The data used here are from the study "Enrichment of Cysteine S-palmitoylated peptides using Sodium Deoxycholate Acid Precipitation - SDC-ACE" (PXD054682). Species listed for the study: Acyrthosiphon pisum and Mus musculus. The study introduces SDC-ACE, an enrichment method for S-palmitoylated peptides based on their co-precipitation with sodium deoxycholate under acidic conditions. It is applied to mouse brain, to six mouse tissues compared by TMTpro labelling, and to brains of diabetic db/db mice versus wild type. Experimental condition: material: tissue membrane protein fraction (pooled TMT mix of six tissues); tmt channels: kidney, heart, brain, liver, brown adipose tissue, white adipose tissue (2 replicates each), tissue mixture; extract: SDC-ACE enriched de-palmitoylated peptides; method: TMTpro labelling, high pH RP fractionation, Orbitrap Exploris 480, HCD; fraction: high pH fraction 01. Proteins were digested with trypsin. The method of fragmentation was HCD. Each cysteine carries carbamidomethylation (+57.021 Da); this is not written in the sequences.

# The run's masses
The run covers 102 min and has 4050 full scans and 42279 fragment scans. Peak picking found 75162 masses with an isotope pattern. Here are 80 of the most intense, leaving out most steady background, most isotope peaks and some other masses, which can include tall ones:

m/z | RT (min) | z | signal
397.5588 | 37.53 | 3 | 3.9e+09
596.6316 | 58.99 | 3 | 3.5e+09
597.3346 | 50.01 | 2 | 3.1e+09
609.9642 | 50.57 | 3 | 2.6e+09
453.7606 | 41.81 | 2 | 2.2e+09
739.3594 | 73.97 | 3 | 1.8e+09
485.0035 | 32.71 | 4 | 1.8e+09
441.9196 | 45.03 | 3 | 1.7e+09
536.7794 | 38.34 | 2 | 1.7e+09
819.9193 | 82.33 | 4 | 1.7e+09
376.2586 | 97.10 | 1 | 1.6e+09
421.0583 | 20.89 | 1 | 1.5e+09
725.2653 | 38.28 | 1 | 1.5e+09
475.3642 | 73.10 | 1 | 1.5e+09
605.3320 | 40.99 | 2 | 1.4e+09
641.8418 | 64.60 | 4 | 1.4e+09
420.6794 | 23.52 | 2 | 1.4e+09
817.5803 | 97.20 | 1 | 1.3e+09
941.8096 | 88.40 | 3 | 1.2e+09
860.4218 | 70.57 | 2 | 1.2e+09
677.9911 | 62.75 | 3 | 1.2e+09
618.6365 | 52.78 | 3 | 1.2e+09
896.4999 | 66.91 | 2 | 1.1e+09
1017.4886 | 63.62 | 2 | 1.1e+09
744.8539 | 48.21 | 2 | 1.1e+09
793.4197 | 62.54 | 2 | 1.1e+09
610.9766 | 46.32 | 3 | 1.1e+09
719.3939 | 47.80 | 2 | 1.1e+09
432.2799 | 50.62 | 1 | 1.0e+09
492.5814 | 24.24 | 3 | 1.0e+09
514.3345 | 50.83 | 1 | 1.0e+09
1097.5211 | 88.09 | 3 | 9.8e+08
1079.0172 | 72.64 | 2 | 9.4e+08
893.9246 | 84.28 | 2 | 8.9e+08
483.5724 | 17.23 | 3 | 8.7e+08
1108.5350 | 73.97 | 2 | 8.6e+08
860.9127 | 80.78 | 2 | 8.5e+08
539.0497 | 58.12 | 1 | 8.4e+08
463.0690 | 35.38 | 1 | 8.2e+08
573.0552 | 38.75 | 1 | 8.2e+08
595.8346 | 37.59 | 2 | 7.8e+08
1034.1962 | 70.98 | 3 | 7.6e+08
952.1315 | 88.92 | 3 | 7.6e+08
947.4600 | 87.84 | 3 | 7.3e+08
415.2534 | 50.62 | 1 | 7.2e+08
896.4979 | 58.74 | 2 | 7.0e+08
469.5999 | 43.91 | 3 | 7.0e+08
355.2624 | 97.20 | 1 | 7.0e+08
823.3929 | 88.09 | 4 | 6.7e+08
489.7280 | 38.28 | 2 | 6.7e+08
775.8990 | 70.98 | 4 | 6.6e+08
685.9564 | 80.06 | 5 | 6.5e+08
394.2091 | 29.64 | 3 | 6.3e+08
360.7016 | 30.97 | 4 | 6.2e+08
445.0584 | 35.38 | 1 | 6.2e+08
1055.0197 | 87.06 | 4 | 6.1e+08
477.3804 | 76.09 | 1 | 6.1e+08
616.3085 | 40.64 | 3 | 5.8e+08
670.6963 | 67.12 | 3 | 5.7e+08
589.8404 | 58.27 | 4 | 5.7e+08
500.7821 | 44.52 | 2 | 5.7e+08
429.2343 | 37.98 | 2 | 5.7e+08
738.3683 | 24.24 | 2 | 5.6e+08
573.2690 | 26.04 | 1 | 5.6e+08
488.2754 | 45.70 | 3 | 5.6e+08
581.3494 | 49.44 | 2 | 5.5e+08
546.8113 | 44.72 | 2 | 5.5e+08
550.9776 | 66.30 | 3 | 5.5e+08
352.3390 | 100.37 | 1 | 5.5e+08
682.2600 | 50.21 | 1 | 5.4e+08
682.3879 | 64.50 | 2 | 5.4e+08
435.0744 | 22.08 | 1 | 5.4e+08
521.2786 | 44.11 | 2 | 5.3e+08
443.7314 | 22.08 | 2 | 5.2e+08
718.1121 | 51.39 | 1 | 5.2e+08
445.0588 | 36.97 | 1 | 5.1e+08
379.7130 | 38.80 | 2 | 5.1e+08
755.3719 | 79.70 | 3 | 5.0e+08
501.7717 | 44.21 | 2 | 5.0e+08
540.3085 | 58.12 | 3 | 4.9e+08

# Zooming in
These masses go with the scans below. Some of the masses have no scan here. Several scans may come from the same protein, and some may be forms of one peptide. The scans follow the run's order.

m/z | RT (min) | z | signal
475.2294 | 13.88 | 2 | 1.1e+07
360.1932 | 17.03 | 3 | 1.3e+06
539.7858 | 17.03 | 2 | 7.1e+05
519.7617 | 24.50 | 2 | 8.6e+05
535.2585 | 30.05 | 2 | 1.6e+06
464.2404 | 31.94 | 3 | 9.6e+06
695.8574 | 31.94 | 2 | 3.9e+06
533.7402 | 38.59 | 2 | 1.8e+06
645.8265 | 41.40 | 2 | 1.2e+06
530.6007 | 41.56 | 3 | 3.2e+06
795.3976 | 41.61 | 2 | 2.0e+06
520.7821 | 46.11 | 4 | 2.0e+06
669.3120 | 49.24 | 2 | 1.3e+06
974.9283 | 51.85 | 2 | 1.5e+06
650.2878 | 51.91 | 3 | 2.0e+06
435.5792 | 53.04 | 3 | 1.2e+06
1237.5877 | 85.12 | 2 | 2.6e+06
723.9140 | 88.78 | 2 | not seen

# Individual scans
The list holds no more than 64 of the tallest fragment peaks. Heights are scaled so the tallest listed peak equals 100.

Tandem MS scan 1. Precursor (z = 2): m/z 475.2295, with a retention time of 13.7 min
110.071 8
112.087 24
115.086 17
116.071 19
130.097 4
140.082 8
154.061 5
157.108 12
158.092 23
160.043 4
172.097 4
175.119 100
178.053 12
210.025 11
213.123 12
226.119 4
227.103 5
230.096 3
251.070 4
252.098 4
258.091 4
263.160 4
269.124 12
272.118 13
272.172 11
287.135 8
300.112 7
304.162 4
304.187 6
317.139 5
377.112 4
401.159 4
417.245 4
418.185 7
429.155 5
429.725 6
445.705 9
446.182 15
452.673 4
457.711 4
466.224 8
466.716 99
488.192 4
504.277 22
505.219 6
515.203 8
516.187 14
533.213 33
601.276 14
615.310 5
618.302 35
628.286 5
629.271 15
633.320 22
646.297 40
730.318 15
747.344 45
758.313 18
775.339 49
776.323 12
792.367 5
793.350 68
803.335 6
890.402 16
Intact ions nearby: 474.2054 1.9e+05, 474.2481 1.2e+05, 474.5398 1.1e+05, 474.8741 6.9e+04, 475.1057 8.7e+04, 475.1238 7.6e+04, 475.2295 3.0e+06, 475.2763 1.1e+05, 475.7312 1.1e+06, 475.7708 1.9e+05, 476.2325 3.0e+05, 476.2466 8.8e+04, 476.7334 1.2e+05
Assignment: RCESLER, probability 0.99
Source protein: V-type proton ATPase 116 kDa subunit a 4 (Atp6v0a4, Q920R6)
Identified fragments: 175.119 is y1 | 466.716 is parent-NH3^2 | 793.350 is y6 | 775.339 is b6 | 747.344 is a6 | 646.297 is b5 | 618.302 is a5 | 533.213 is b4 | 112.087 is Imm-R-NH3 | 158.092 is y1-NH3 | 504.277 is y4 | 633.320 is y5 | 758.313 is b6-NH3 | 446.182 is b3 | 629.271 is b5-NH3 | 516.187 is b4-NH3 | 776.323 is y6-NH3 | 157.108 is y1-H2O | 287.135 is y2-NH3 | 515.203 is b4-H2O | 466.224 is parent-H2O^2 | 418.185 is a3 | 300.112 is b2-NH3 | 505.219 is a4 | 628.286 is b5-H2O | 429.155 is b3-NH3 | 615.310 is y5-H2O | 317.139 is b2 | 304.162 is y2 | 377.112 is internal CES | 417.245 is y3

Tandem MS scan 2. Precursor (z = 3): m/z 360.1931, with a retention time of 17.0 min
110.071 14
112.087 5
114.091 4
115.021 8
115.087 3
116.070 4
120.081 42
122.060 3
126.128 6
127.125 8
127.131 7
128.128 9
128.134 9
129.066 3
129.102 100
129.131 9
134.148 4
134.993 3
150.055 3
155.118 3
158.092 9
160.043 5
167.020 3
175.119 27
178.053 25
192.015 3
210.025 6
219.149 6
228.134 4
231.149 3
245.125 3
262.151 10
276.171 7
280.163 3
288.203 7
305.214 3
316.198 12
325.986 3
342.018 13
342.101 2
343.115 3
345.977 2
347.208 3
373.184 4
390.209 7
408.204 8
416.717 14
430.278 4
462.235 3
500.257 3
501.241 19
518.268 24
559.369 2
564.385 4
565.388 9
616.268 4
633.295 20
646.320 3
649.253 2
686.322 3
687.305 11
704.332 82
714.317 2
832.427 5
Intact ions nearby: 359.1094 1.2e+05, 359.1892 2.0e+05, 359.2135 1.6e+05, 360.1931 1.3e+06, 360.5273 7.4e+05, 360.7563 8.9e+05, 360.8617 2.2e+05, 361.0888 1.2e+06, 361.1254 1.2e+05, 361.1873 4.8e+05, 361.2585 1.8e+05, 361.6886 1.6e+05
Assignment: VFKADQQSR, probability 0.99
Source protein: Rap guanine nucleotide exchange factor 2 (Rapgef2, Q8CHG7)
Identified fragments: 704.332 is y6 | 120.081 is Imm-F | 175.119 is y1 | 518.268 is y4 | 633.295 is y5 | 501.241 is y4-NH3 | 416.717 is y7^2 | 687.305 is y6-NH3 | 262.151 is y2 | 158.092 is y1-NH3 | 408.204 is y7-NH3^2 | 390.209 is y3 | 276.171 is internal FK | 219.149 is a2 | 832.427 is y7 | 112.087 is Imm-R-NH3 | 373.184 is y3-NH3 | 616.268 is y5-NH3 | 347.208 is internal FKA | 686.322 is y6-H2O | 245.125 is y2-NH3 | 462.235 is internal FKAD | 500.257 is y4-H2O

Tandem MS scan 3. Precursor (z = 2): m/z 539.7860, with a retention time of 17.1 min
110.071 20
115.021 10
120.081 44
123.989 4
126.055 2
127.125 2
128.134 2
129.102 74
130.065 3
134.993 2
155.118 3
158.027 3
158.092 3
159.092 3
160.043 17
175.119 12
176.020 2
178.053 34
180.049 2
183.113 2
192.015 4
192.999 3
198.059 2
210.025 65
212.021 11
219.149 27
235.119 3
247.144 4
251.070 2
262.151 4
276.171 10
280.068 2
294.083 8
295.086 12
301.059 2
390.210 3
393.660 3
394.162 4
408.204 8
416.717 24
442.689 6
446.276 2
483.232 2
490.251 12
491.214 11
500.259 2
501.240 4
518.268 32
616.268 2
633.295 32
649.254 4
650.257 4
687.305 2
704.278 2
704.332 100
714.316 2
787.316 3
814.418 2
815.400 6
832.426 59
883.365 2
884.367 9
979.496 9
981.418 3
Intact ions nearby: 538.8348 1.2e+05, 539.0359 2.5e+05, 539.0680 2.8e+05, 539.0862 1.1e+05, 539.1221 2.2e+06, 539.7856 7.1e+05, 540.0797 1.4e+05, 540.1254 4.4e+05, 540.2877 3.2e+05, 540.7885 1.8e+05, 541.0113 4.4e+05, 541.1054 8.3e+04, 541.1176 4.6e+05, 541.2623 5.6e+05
Same neutral mass as scan 2, at another charge and at about the same time. Recurring here: that scan's y1, y2, y3, y4, y5, y6, y7 and y7^2.
Assignment: VFKADQQSR, probability 0.99
Source protein: Rap guanine nucleotide exchange factor 2 (Rapgef2, Q8CHG7)
Identified fragments: 704.332 is y6 | 832.426 is y7 | 120.081 is Imm-F | 518.268 is y4 | 633.295 is y5 | 219.149 is a2 | 416.717 is y7^2 | 175.119 is y1 | 490.251 is y8^2 | 276.171 is internal FK | 979.496 is y8 | 408.204 is y7-NH3^2 | 815.400 is y7-NH3 | 501.240 is y4-NH3 | 247.144 is b2 | 262.151 is y2 | 158.092 is y1-NH3 | 390.210 is y3 | 446.276 is b4 | 500.259 is y4-H2O | 814.418 is y7-H2O | 616.268 is y5-NH3 | 687.305 is y6-NH3

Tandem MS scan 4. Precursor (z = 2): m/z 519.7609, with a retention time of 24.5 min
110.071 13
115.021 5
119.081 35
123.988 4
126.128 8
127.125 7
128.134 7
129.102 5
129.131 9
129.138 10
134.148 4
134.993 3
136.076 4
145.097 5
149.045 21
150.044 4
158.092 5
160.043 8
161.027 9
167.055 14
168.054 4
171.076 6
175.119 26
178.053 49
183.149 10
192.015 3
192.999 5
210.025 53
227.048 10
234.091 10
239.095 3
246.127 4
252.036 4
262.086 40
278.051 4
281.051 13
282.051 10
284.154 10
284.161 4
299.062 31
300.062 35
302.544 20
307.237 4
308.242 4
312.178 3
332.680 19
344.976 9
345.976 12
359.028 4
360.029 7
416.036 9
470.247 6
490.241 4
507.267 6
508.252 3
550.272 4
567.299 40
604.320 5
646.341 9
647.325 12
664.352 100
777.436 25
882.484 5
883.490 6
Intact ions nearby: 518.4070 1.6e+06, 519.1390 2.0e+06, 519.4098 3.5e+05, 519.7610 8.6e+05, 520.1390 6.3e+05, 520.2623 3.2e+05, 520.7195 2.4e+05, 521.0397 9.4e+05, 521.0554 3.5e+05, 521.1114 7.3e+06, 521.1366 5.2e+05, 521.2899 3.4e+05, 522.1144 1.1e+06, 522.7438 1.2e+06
Assignment: TCLPPGTHR, probability 0.99
Source protein: Probable aminopeptidase NPEPL1 (Npepl1, Q6NSR8)
Identified fragments: 664.352 is y6 | 567.299 is y5 | 262.086 is b2 | 175.119 is y1 | 777.436 is y7 | 332.680 is y6^2 | 110.071 is Imm-H | 647.325 is y6-NH3 | 284.154 is y5^2 | 234.091 is a2 | 646.341 is y6-H2O | 470.247 is y4 | 158.092 is y1-NH3 | 490.241 is internal PPGTH | 550.272 is y5-NH3 | 312.178 is y2

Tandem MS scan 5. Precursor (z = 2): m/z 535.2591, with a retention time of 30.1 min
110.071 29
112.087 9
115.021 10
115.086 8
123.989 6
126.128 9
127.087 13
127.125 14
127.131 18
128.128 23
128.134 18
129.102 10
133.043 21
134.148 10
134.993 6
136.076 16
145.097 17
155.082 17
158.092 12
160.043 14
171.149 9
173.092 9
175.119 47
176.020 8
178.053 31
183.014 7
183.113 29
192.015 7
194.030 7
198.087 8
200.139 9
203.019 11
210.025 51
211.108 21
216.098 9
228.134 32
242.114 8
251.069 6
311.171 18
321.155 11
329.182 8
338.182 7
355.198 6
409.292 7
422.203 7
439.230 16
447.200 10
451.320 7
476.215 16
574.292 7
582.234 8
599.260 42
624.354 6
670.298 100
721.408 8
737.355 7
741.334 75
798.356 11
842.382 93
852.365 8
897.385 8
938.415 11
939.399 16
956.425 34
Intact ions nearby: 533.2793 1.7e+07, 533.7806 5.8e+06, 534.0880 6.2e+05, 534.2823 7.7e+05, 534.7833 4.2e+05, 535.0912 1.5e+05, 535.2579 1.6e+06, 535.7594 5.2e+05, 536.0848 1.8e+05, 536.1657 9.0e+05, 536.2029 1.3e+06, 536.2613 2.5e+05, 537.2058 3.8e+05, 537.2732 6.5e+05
Assignment: LNTAACTYR, probability 0.99
Source protein: RIMS-binding protein 2 (Rimbp2, Q80U40)
Identified fragments: 670.298 is y5 | 842.382 is y7 | 741.334 is y6 | 175.119 is y1 | 599.260 is y4 | 956.425 is y8 | 228.134 is b2 | 133.043 is Imm-C(cam) | 211.108 is b2-NH3 | 311.171 is b3-H2O | 155.082 is internal TA-H2O | 145.097 is internal TA-CO | 439.230 is y3 | 939.399 is y8-NH3 | 136.076 is Imm-Y | 158.092 is y1-NH3 | 321.155 is y2-NH3 | 938.415 is y8-H2O | 216.098 is internal NT | 112.087 is Imm-R-NH3 | 200.139 is a2 | 173.092 is internal TA | 198.087 is internal NT-H2O | 582.234 is y4-NH3 | 329.182 is b3 | 422.203 is y3-NH3 | 338.182 is y2

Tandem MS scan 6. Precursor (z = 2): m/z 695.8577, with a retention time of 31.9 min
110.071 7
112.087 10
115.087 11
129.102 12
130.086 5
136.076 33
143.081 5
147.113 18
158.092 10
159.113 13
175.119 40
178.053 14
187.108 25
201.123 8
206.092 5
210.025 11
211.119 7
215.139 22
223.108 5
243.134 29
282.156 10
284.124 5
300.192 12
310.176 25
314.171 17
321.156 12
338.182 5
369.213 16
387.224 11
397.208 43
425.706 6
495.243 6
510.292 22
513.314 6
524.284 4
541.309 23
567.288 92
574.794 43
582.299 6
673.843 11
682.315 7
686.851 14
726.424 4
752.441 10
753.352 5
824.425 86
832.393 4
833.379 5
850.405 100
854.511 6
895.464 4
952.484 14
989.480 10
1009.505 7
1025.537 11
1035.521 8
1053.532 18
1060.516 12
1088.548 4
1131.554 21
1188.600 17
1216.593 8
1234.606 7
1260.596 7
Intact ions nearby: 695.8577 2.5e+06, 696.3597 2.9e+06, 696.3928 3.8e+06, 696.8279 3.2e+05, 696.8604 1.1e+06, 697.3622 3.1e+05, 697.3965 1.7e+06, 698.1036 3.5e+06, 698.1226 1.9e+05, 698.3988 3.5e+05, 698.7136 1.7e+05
Assignment: LEAARPADAGTYR, probability 0.99
Source protein: Immunoglobulin superfamily member 8 (Igsf8, Q8R366)
Identified fragments: 850.405 is y8 | 567.288 is y5 | 824.425 is b8 | 574.794 is y11^2 | 175.119 is y1 | 136.076 is Imm-Y | 243.134 is b2 | 541.309 is b5 | 215.139 is a2 | 1131.554 is y11-NH3 | 1053.532 is b11 | 1188.600 is a12 | 314.171 is b3 | 686.851 is parent-H2O^2 | 952.484 is b10 | 1060.516 is y10-NH3 | 321.156 is y2-NH3 | 1025.537 is a11 | 115.087 is internal AA-CO | 158.092 is y1-NH3 | 989.480 is y9-NH3 | 112.087 is Imm-R-NH3 | 1216.593 is b12 | 1035.521 is b11-H2O | 682.315 is y6 | 1260.596 is y12-NH3 | 495.243 is y9-NH3^2 | 425.706 is y8^2 | 513.314 is a5 | 753.352 is y7 | 143.081 is internal AA | 338.182 is y2 | 284.124 is internal PAD | 833.379 is y8-NH3 | 832.393 is y8-H2O | 895.464 is b9 | 524.284 is b5-NH3

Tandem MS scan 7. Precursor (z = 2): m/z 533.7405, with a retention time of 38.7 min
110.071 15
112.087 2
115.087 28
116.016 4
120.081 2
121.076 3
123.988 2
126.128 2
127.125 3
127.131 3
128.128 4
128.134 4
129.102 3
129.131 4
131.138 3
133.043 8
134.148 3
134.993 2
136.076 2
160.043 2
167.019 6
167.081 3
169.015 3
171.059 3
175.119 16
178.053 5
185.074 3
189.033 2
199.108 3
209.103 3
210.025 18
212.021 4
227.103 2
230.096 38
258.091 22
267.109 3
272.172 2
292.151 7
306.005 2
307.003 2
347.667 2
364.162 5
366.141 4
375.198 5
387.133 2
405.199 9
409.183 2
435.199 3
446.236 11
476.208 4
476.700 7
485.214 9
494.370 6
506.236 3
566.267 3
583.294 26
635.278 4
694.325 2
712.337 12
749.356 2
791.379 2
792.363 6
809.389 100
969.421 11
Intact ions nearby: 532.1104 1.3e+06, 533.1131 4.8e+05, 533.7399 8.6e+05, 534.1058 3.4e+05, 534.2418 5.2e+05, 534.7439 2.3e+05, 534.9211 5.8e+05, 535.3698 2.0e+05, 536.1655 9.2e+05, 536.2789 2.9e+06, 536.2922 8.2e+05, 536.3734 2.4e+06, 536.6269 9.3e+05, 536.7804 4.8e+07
Assignment: PCPEHAAER, probability 0.99
Source protein: V-type proton ATPase 116 kDa subunit a 4 (Atp6v0a4, Q920R6)
Identified fragments: 809.389 is y7 | 230.096 is a2 | 583.294 is y5 | 258.091 is b2 | 175.119 is y1 | 110.071 is Imm-H | 712.337 is y6 | 446.236 is y4 | 969.421 is y8 | 485.214 is y8^2 | 405.199 is y7^2 | 133.043 is Imm-C(cam) | 292.151 is y5^2 | 476.700 is y8-NH3^2 | 792.363 is y7-NH3 | 375.198 is y3 | 364.162 is internal PEH | 635.278 is internal PEHAAE | 476.208 is y8-H2O^2 | 435.199 is internal PEHA | 506.236 is internal PEHAA | 267.109 is internal EH | 566.267 is y5-NH3 | 199.108 is internal PE-CO | 209.103 is internal HA | 387.133 is internal CPE | 791.379 is y7-H2O | 227.103 is internal PE | 347.667 is y6-H2O^2 | 694.325 is y6-H2O | 112.087 is Imm-R-NH3 | 409.183 is internal EHAA

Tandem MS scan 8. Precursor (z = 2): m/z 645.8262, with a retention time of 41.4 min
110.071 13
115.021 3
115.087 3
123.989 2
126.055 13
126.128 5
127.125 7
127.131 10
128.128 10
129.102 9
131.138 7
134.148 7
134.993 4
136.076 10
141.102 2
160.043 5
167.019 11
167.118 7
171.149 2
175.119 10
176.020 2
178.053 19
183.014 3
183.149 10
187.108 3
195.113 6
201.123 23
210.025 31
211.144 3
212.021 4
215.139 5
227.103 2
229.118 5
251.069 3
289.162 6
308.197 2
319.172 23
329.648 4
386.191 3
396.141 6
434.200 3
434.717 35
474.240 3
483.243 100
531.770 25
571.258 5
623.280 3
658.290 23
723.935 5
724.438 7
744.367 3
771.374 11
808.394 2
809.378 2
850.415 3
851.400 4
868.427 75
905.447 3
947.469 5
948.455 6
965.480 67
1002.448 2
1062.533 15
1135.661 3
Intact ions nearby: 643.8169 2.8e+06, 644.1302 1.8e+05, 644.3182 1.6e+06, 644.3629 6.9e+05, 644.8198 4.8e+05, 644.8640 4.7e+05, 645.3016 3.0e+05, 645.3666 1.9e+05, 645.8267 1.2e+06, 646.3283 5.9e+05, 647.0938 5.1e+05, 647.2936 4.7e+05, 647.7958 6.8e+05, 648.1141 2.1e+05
Assignment: DLPPPISHDGSR, probability 0.99
Source protein: Synaptotagmin-17 (Syt17, Q920M7)
Identified fragments: 483.243 is y9^2 | 868.427 is y8 | 965.480 is y9 | 434.717 is y8^2 | 531.770 is y10^2 | 201.123 is a2 | 319.172 is y3 | 658.290 is y6 | 1062.533 is y10 | 110.071 is Imm-H | 771.374 is y7 | 175.119 is y1 | 183.149 is internal LP-CO | 167.118 is internal PP-CO | 195.113 is internal PP | 948.455 is y9-NH3 | 229.118 is b2 | 571.258 is y5 | 947.469 is y9-H2O | 329.648 is y6^2 | 851.400 is y8-NH3 | 434.200 is y4 | 474.240 is y9-H2O^2 | 850.415 is y8-H2O | 211.144 is internal LP | 386.191 is y7^2 | 308.197 is internal LPP

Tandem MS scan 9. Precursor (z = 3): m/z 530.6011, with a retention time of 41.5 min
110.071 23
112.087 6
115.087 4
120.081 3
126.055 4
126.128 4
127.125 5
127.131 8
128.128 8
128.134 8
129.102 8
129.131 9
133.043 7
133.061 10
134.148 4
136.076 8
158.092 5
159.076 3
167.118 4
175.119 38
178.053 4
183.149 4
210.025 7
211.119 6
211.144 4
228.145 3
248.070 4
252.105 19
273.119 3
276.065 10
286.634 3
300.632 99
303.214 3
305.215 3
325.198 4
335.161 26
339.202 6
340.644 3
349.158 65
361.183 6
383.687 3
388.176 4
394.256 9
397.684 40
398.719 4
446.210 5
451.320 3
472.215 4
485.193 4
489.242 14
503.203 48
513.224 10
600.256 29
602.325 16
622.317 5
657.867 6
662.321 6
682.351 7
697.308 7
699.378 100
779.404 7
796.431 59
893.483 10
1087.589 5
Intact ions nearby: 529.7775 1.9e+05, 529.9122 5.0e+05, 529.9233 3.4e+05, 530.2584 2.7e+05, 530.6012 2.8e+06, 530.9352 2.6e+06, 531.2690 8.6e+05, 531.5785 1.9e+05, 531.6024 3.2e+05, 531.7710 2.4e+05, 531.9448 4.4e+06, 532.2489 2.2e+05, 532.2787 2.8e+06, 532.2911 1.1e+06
Assignment: DCARPPPPPLQADR, probability 0.99
Source protein: HECT domain E3 ubiquitin protein ligase 4 (Hectd4, E9Q2E4)
Identified fragments: 699.378 is y6 | 300.632 is b5^2 | 349.158 is b6^2 | 796.431 is y7 | 503.203 is b4 | 397.684 is b7^2 | 175.119 is y1 | 600.256 is b5 | 252.105 is b4^2 | 602.325 is y5 | 489.242 is y4 | 893.483 is y8 | 276.065 is b2 | 133.043 is Imm-C(cam) | 697.308 is b6 | 779.404 is y7-NH3 | 682.351 is y6-NH3 | 339.202 is internal PLQ | 657.867 is y12^2 | 361.183 is y3 | 112.087 is Imm-R-NH3 | 622.317 is internal PPLQAD | 158.092 is y1-NH3 | 1087.589 is y10 | 446.210 is b8^2 | 398.719 is y7^2 | 183.149 is internal PL-CO | 472.215 is y4-NH3 | 248.070 is a2 | 325.198 is internal ARP | 211.144 is internal PL | 388.176 is internal CAR | 485.193 is b4-H2O | 228.145 is internal AR | 273.119 is y2-NH3 | 340.644 is b6-NH3^2

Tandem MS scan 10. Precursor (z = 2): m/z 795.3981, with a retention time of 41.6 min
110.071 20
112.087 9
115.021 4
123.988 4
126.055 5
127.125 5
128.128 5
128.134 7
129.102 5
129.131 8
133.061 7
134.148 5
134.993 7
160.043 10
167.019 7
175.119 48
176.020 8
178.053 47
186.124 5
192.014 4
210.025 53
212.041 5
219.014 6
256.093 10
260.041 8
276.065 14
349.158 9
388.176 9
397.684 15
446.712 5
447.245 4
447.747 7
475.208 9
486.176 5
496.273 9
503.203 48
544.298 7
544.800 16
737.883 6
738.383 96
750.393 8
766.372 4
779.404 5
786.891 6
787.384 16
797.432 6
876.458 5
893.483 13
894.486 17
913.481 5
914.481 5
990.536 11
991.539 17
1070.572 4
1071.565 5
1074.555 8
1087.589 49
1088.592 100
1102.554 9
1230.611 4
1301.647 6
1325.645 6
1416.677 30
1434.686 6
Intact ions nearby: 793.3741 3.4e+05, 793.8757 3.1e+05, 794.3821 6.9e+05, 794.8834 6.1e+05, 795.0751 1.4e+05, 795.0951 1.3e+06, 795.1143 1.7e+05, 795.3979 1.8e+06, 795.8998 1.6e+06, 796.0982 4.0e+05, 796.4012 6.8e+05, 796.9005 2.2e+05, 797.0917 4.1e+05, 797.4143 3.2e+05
The same neutral mass as scan 9, in a different charge state and at about the same time. Shared peaks include scan 9's b2, b4, b7^2, y1, y8 and y10.
Assignment: DCARPPPPPLQADR, probability 0.99
Source protein: HECT domain E3 ubiquitin protein ligase 4 (Hectd4, E9Q2E4)
Identified fragments: 1087.589 is y10 | 175.119 is y1 | 503.203 is b4 | 397.684 is b7^2 | 276.065 is b2 | 893.483 is y8 | 990.536 is y9 | 112.087 is Imm-R-NH3 | 475.208 is a4 | 388.176 is internal CAR | 544.298 is y10^2 | 737.883 is y13^2 | 876.458 is y8-NH3 | 779.404 is y7-NH3 | 486.176 is b4-NH3 | 447.245 is y8^2

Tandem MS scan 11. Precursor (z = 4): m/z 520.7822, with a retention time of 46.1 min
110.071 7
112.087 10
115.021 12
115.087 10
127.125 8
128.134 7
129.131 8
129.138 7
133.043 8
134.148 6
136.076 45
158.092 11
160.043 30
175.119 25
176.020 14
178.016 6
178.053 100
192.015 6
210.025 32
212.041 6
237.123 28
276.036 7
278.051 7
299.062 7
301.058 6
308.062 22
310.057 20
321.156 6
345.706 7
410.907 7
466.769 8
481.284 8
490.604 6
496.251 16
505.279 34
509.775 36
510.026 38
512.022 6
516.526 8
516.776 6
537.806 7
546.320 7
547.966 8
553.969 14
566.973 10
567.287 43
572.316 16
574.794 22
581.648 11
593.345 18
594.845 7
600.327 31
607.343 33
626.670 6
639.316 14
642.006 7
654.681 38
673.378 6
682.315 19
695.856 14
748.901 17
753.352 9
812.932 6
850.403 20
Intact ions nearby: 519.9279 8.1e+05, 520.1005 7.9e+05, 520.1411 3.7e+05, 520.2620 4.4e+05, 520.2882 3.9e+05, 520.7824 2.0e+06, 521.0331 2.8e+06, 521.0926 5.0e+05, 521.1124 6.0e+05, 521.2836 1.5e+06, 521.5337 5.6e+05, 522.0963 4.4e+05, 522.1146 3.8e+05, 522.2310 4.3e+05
Against scan 6, the neutral mass is about 689.40 Da heavier. The peaks in common include that scan's y1, y5, y6, y7, y8 and y11^2.
Assignment: TYRLRLEAARPADAGTYR, probability 0.99
Source protein: Immunoglobulin superfamily member 8 (Igsf8, Q8R366)
Identified fragments: 136.076 is Imm-Y | 567.287 is y5 | 505.279 is b13^3 | 607.343 is b10-NH3^2 | 237.123 is a2 | 175.119 is y1 | 574.794 is y11^2 | 850.403 is y8 | 682.315 is y6 | 748.901 is b13-NH3^2 | 496.251 is y4 | 553.969 is y15^3 | 639.316 is y12^2 | 695.856 is y13^2 | 581.648 is b16^3 | 158.092 is y1-NH3 | 112.087 is Imm-R-NH3 | 753.352 is y7 | 547.966 is b15^3 | 466.769 is b7^2 | 516.526 is parent-NH3^4 | 410.907 is b10^3 | 345.706 is b5^2 | 537.806 is b9^2 | 516.776 is parent-NH3^4 iso1 | 673.378 is b5-NH3 | 812.932 is b15-NH3^2 | 321.156 is y2-NH3

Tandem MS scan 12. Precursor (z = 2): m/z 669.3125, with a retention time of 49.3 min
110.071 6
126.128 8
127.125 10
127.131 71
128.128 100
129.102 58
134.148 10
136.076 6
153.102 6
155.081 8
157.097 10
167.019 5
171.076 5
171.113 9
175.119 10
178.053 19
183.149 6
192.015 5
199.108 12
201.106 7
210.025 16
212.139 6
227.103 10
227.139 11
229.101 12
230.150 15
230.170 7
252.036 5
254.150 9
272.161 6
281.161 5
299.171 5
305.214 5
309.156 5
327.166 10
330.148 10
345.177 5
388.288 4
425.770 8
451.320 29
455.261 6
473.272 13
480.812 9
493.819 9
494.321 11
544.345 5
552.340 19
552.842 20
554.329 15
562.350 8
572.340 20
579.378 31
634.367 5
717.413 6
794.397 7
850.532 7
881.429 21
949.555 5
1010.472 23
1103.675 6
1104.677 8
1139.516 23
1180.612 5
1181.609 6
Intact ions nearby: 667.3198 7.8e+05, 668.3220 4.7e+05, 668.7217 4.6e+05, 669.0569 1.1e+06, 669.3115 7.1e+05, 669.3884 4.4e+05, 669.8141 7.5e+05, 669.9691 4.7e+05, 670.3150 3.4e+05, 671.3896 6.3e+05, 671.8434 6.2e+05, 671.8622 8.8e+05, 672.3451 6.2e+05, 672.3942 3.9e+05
Assignment: TPEESCAQIFR, probability 0.90
Source protein: ATPase family, AAA domain containing 2B (Atad2b, E9Q166)
Identified fragments: 1139.516 is y9 | 1010.472 is y8 | 881.429 is y7 | 199.108 is b2 | 175.119 is y1 | 171.113 is a2 | 794.397 is y6 | 634.367 is y5

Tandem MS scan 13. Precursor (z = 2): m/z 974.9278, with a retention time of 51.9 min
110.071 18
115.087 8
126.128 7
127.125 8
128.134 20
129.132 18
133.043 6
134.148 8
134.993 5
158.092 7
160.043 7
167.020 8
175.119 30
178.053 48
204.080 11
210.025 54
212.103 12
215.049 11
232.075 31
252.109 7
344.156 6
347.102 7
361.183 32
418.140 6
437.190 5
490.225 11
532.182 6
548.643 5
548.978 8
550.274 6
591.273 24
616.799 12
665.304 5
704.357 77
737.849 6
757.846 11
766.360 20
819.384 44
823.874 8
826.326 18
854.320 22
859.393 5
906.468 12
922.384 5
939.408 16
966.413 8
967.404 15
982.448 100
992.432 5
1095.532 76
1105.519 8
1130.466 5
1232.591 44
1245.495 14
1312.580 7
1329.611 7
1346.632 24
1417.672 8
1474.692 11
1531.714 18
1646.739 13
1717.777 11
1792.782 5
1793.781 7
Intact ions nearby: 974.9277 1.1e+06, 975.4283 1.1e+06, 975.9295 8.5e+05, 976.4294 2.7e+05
Assignment: ACADGGANHLYDLTEGER, probability 0.99
Source protein: Thiamine pyrophosphokinase 1 (Tpk1, Q9R0M5)
Identified fragments: 982.448 is y8 | 704.357 is y6 | 1095.532 is y9 | 1232.591 is y10 | 819.384 is y7 | 361.183 is y3 | 232.075 is b2 | 175.119 is y1 | 591.273 is y5 | 1346.632 is y11 | 854.320 is b9 | 766.360 is y14^2 | 826.326 is a9 | 110.071 is Imm-H | 1531.714 is y14 | 939.408 is y17^2 | 967.404 is b10 | 1245.495 is b12 | 1646.739 is y15 | 616.799 is y10^2 | 490.225 is y4 | 1717.777 is y16 | 204.080 is a2 | 1474.692 is y13 | 757.846 is y14-NH3^2 | 1417.672 is y12 | 966.413 is parent-NH3^2 | 823.874 is y15^2 | 347.102 is internal CAD | 158.092 is y1-NH3 | 252.109 is internal NH | 1329.611 is y11-NH3 | 532.182 is b6 | 344.156 is y3-NH3 | 133.043 is Imm-C(cam) | 737.849 is y13^2 | 418.140 is b4 | 859.393 is y16^2 | 665.304 is y11-NH3^2 | 1130.466 is b11

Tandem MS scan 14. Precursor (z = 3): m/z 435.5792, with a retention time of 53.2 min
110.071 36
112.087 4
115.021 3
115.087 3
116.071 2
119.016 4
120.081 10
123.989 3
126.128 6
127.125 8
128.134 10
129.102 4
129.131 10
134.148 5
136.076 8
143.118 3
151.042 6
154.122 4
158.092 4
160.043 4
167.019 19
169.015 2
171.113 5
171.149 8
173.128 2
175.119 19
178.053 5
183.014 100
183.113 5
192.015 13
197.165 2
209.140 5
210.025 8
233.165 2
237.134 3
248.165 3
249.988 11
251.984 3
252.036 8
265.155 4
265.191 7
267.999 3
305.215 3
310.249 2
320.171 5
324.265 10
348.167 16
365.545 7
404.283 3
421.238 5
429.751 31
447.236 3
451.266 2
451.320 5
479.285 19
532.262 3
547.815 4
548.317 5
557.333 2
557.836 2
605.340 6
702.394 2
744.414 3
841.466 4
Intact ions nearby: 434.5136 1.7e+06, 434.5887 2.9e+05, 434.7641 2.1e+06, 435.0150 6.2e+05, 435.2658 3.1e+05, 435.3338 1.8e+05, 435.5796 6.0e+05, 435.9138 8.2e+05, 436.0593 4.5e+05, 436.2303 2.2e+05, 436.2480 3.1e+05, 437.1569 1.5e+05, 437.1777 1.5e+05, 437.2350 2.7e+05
Assignment: [Gln->pyro-Glu]-QVHVPRGPLYR, probability 0.98
Source protein: Immunoglobulin superfamily member 8 (Igsf8, Q8R366)
Identified fragments: 110.071 is Imm-H | 429.751 is y7^2 | 175.119 is y1 | 479.285 is y8^2 | 348.167 is b3 | 136.076 is Imm-Y | 365.545 is y9^3 | 605.340 is y5 | 421.238 is y7-NH3^2 | 320.171 is a3 | 548.317 is y4 | 183.113 is a2 | 547.815 is y9^2 | 158.092 is y1-NH3 | 112.087 is Imm-R-NH3 | 841.466 is y7-NH3 | 744.414 is y6-NH3 | 447.236 is b4 | 451.266 is y3

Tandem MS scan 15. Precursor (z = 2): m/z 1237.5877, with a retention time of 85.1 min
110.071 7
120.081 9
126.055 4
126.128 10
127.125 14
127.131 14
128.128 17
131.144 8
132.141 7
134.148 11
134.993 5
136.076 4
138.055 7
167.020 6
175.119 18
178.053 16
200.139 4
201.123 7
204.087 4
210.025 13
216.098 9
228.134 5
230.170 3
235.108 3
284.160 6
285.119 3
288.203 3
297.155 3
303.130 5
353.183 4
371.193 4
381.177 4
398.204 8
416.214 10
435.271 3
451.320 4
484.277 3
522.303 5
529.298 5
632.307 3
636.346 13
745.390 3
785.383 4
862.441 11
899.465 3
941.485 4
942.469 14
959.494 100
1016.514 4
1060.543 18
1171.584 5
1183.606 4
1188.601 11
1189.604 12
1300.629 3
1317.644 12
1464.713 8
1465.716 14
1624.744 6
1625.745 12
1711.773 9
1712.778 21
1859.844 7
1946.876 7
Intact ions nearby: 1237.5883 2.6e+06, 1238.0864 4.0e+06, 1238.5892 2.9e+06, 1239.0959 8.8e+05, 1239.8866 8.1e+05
Assignment: LSTNLSFSCFEQTPPENSFLR, probability 0.99
Source protein: Protein 4.2 (Epb42, P49222)
Identified fragments: 959.494 is y8 | 1060.543 is y9 | 175.119 is y1 | 942.469 is y8-NH3 | 1465.716 is y12 iso1 | 636.346 is y5 | 1625.745 is y13 iso1 | 1317.644 is y11 | 1189.604 is y10 iso1 | 1188.601 is y10 | 862.441 is y7 | 416.214 is b4 | 120.081 is Imm-F | 1711.773 is y14 | 216.098 is internal TN | 1464.713 is y12 | 398.204 is b4-H2O | 201.123 is b2 | 1624.744 is y13 | 284.160 is b3-H2O | 303.130 is internal STN | 522.303 is y4 | 228.134 is internal NL | 1171.584 is y10-NH3 | 529.298 is b5 | 200.139 is internal NL-CO | 941.485 is y8-H2O | 745.390 is b7-H2O | 288.203 is y2 | 285.119 is internal STN-H2O | 235.108 is internal SF | 435.271 is y3

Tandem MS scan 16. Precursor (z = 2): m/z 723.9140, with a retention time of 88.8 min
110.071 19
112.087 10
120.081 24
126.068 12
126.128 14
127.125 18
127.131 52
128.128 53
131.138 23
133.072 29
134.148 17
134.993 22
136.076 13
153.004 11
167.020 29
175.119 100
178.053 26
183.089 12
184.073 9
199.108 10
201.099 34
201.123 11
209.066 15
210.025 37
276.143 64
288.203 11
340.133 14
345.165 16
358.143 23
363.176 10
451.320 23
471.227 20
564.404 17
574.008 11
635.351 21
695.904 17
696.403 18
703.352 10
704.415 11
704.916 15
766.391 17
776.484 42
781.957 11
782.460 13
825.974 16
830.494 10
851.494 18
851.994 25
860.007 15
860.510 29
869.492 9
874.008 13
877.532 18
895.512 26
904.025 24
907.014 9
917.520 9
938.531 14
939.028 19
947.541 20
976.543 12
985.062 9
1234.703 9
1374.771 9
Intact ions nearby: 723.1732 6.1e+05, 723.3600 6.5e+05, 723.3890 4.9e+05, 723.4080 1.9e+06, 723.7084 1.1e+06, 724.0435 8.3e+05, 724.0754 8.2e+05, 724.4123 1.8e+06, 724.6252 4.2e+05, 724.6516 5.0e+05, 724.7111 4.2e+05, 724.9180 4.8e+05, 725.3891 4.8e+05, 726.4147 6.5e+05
Assignment: none found

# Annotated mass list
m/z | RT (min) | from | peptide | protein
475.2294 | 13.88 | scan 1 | RCESLER | Atp6v0a4
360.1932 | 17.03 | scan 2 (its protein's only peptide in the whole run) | VFKADQQSR | Rapgef2 (rests on one peptide)
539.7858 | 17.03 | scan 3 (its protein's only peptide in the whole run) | VFKADQQSR | Rapgef2 (rests on one peptide)
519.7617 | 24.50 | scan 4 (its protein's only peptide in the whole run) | TCLPPGTHR | Npepl1 (rests on one peptide)
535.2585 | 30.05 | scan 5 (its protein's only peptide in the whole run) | LNTAACTYR | Rimbp2 (rests on one peptide)
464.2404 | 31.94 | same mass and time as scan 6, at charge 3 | LEAARPADAGTYR | Igsf8
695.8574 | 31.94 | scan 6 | LEAARPADAGTYR | Igsf8
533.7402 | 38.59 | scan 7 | PCPEHAAER | Atp6v0a4
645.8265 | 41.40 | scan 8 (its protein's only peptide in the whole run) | DLPPPISHDGSR | Syt17 (rests on one peptide)
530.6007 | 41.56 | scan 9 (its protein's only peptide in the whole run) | DCARPPPPPLQADR | Hectd4 (rests on one peptide)
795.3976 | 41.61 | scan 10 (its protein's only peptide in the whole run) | DCARPPPPPLQADR | Hectd4 (rests on one peptide)
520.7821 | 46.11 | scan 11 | TYRLRLEAARPADAGTYR | Igsf8
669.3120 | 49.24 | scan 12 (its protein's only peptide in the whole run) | TPEESCAQIFR | Atad2b (rests on one peptide)
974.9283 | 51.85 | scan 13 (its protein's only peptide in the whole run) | ACADGGANHLYDLTEGER | Tpk1 (rests on one peptide)
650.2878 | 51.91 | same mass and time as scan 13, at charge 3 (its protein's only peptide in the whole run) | ACADGGANHLYDLTEGER | Tpk1 (rests on one peptide)
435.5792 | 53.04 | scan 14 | [Gln->pyro-Glu]-QVHVPRGPLYR | Igsf8
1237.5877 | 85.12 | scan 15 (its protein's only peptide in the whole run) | LSTNLSFSCFEQTPPENSFLR | Epb42 (rests on one peptide)
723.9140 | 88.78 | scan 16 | unlabelled | -

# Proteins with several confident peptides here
- Scans 1 and 7: 2 peptides of V-type proton ATPase 116 kDa subunit a 4 (Atp6v0a4, Q920R6). These scans cover residues 57-63 and 248-256 of its 833 residues.
- Scans 6, 11 and 14: 3 peptides of Immunoglobulin superfamily member 8 (Igsf8, Q8R366). These scans cover residues 27-37 and 386-403 of its 611 residues.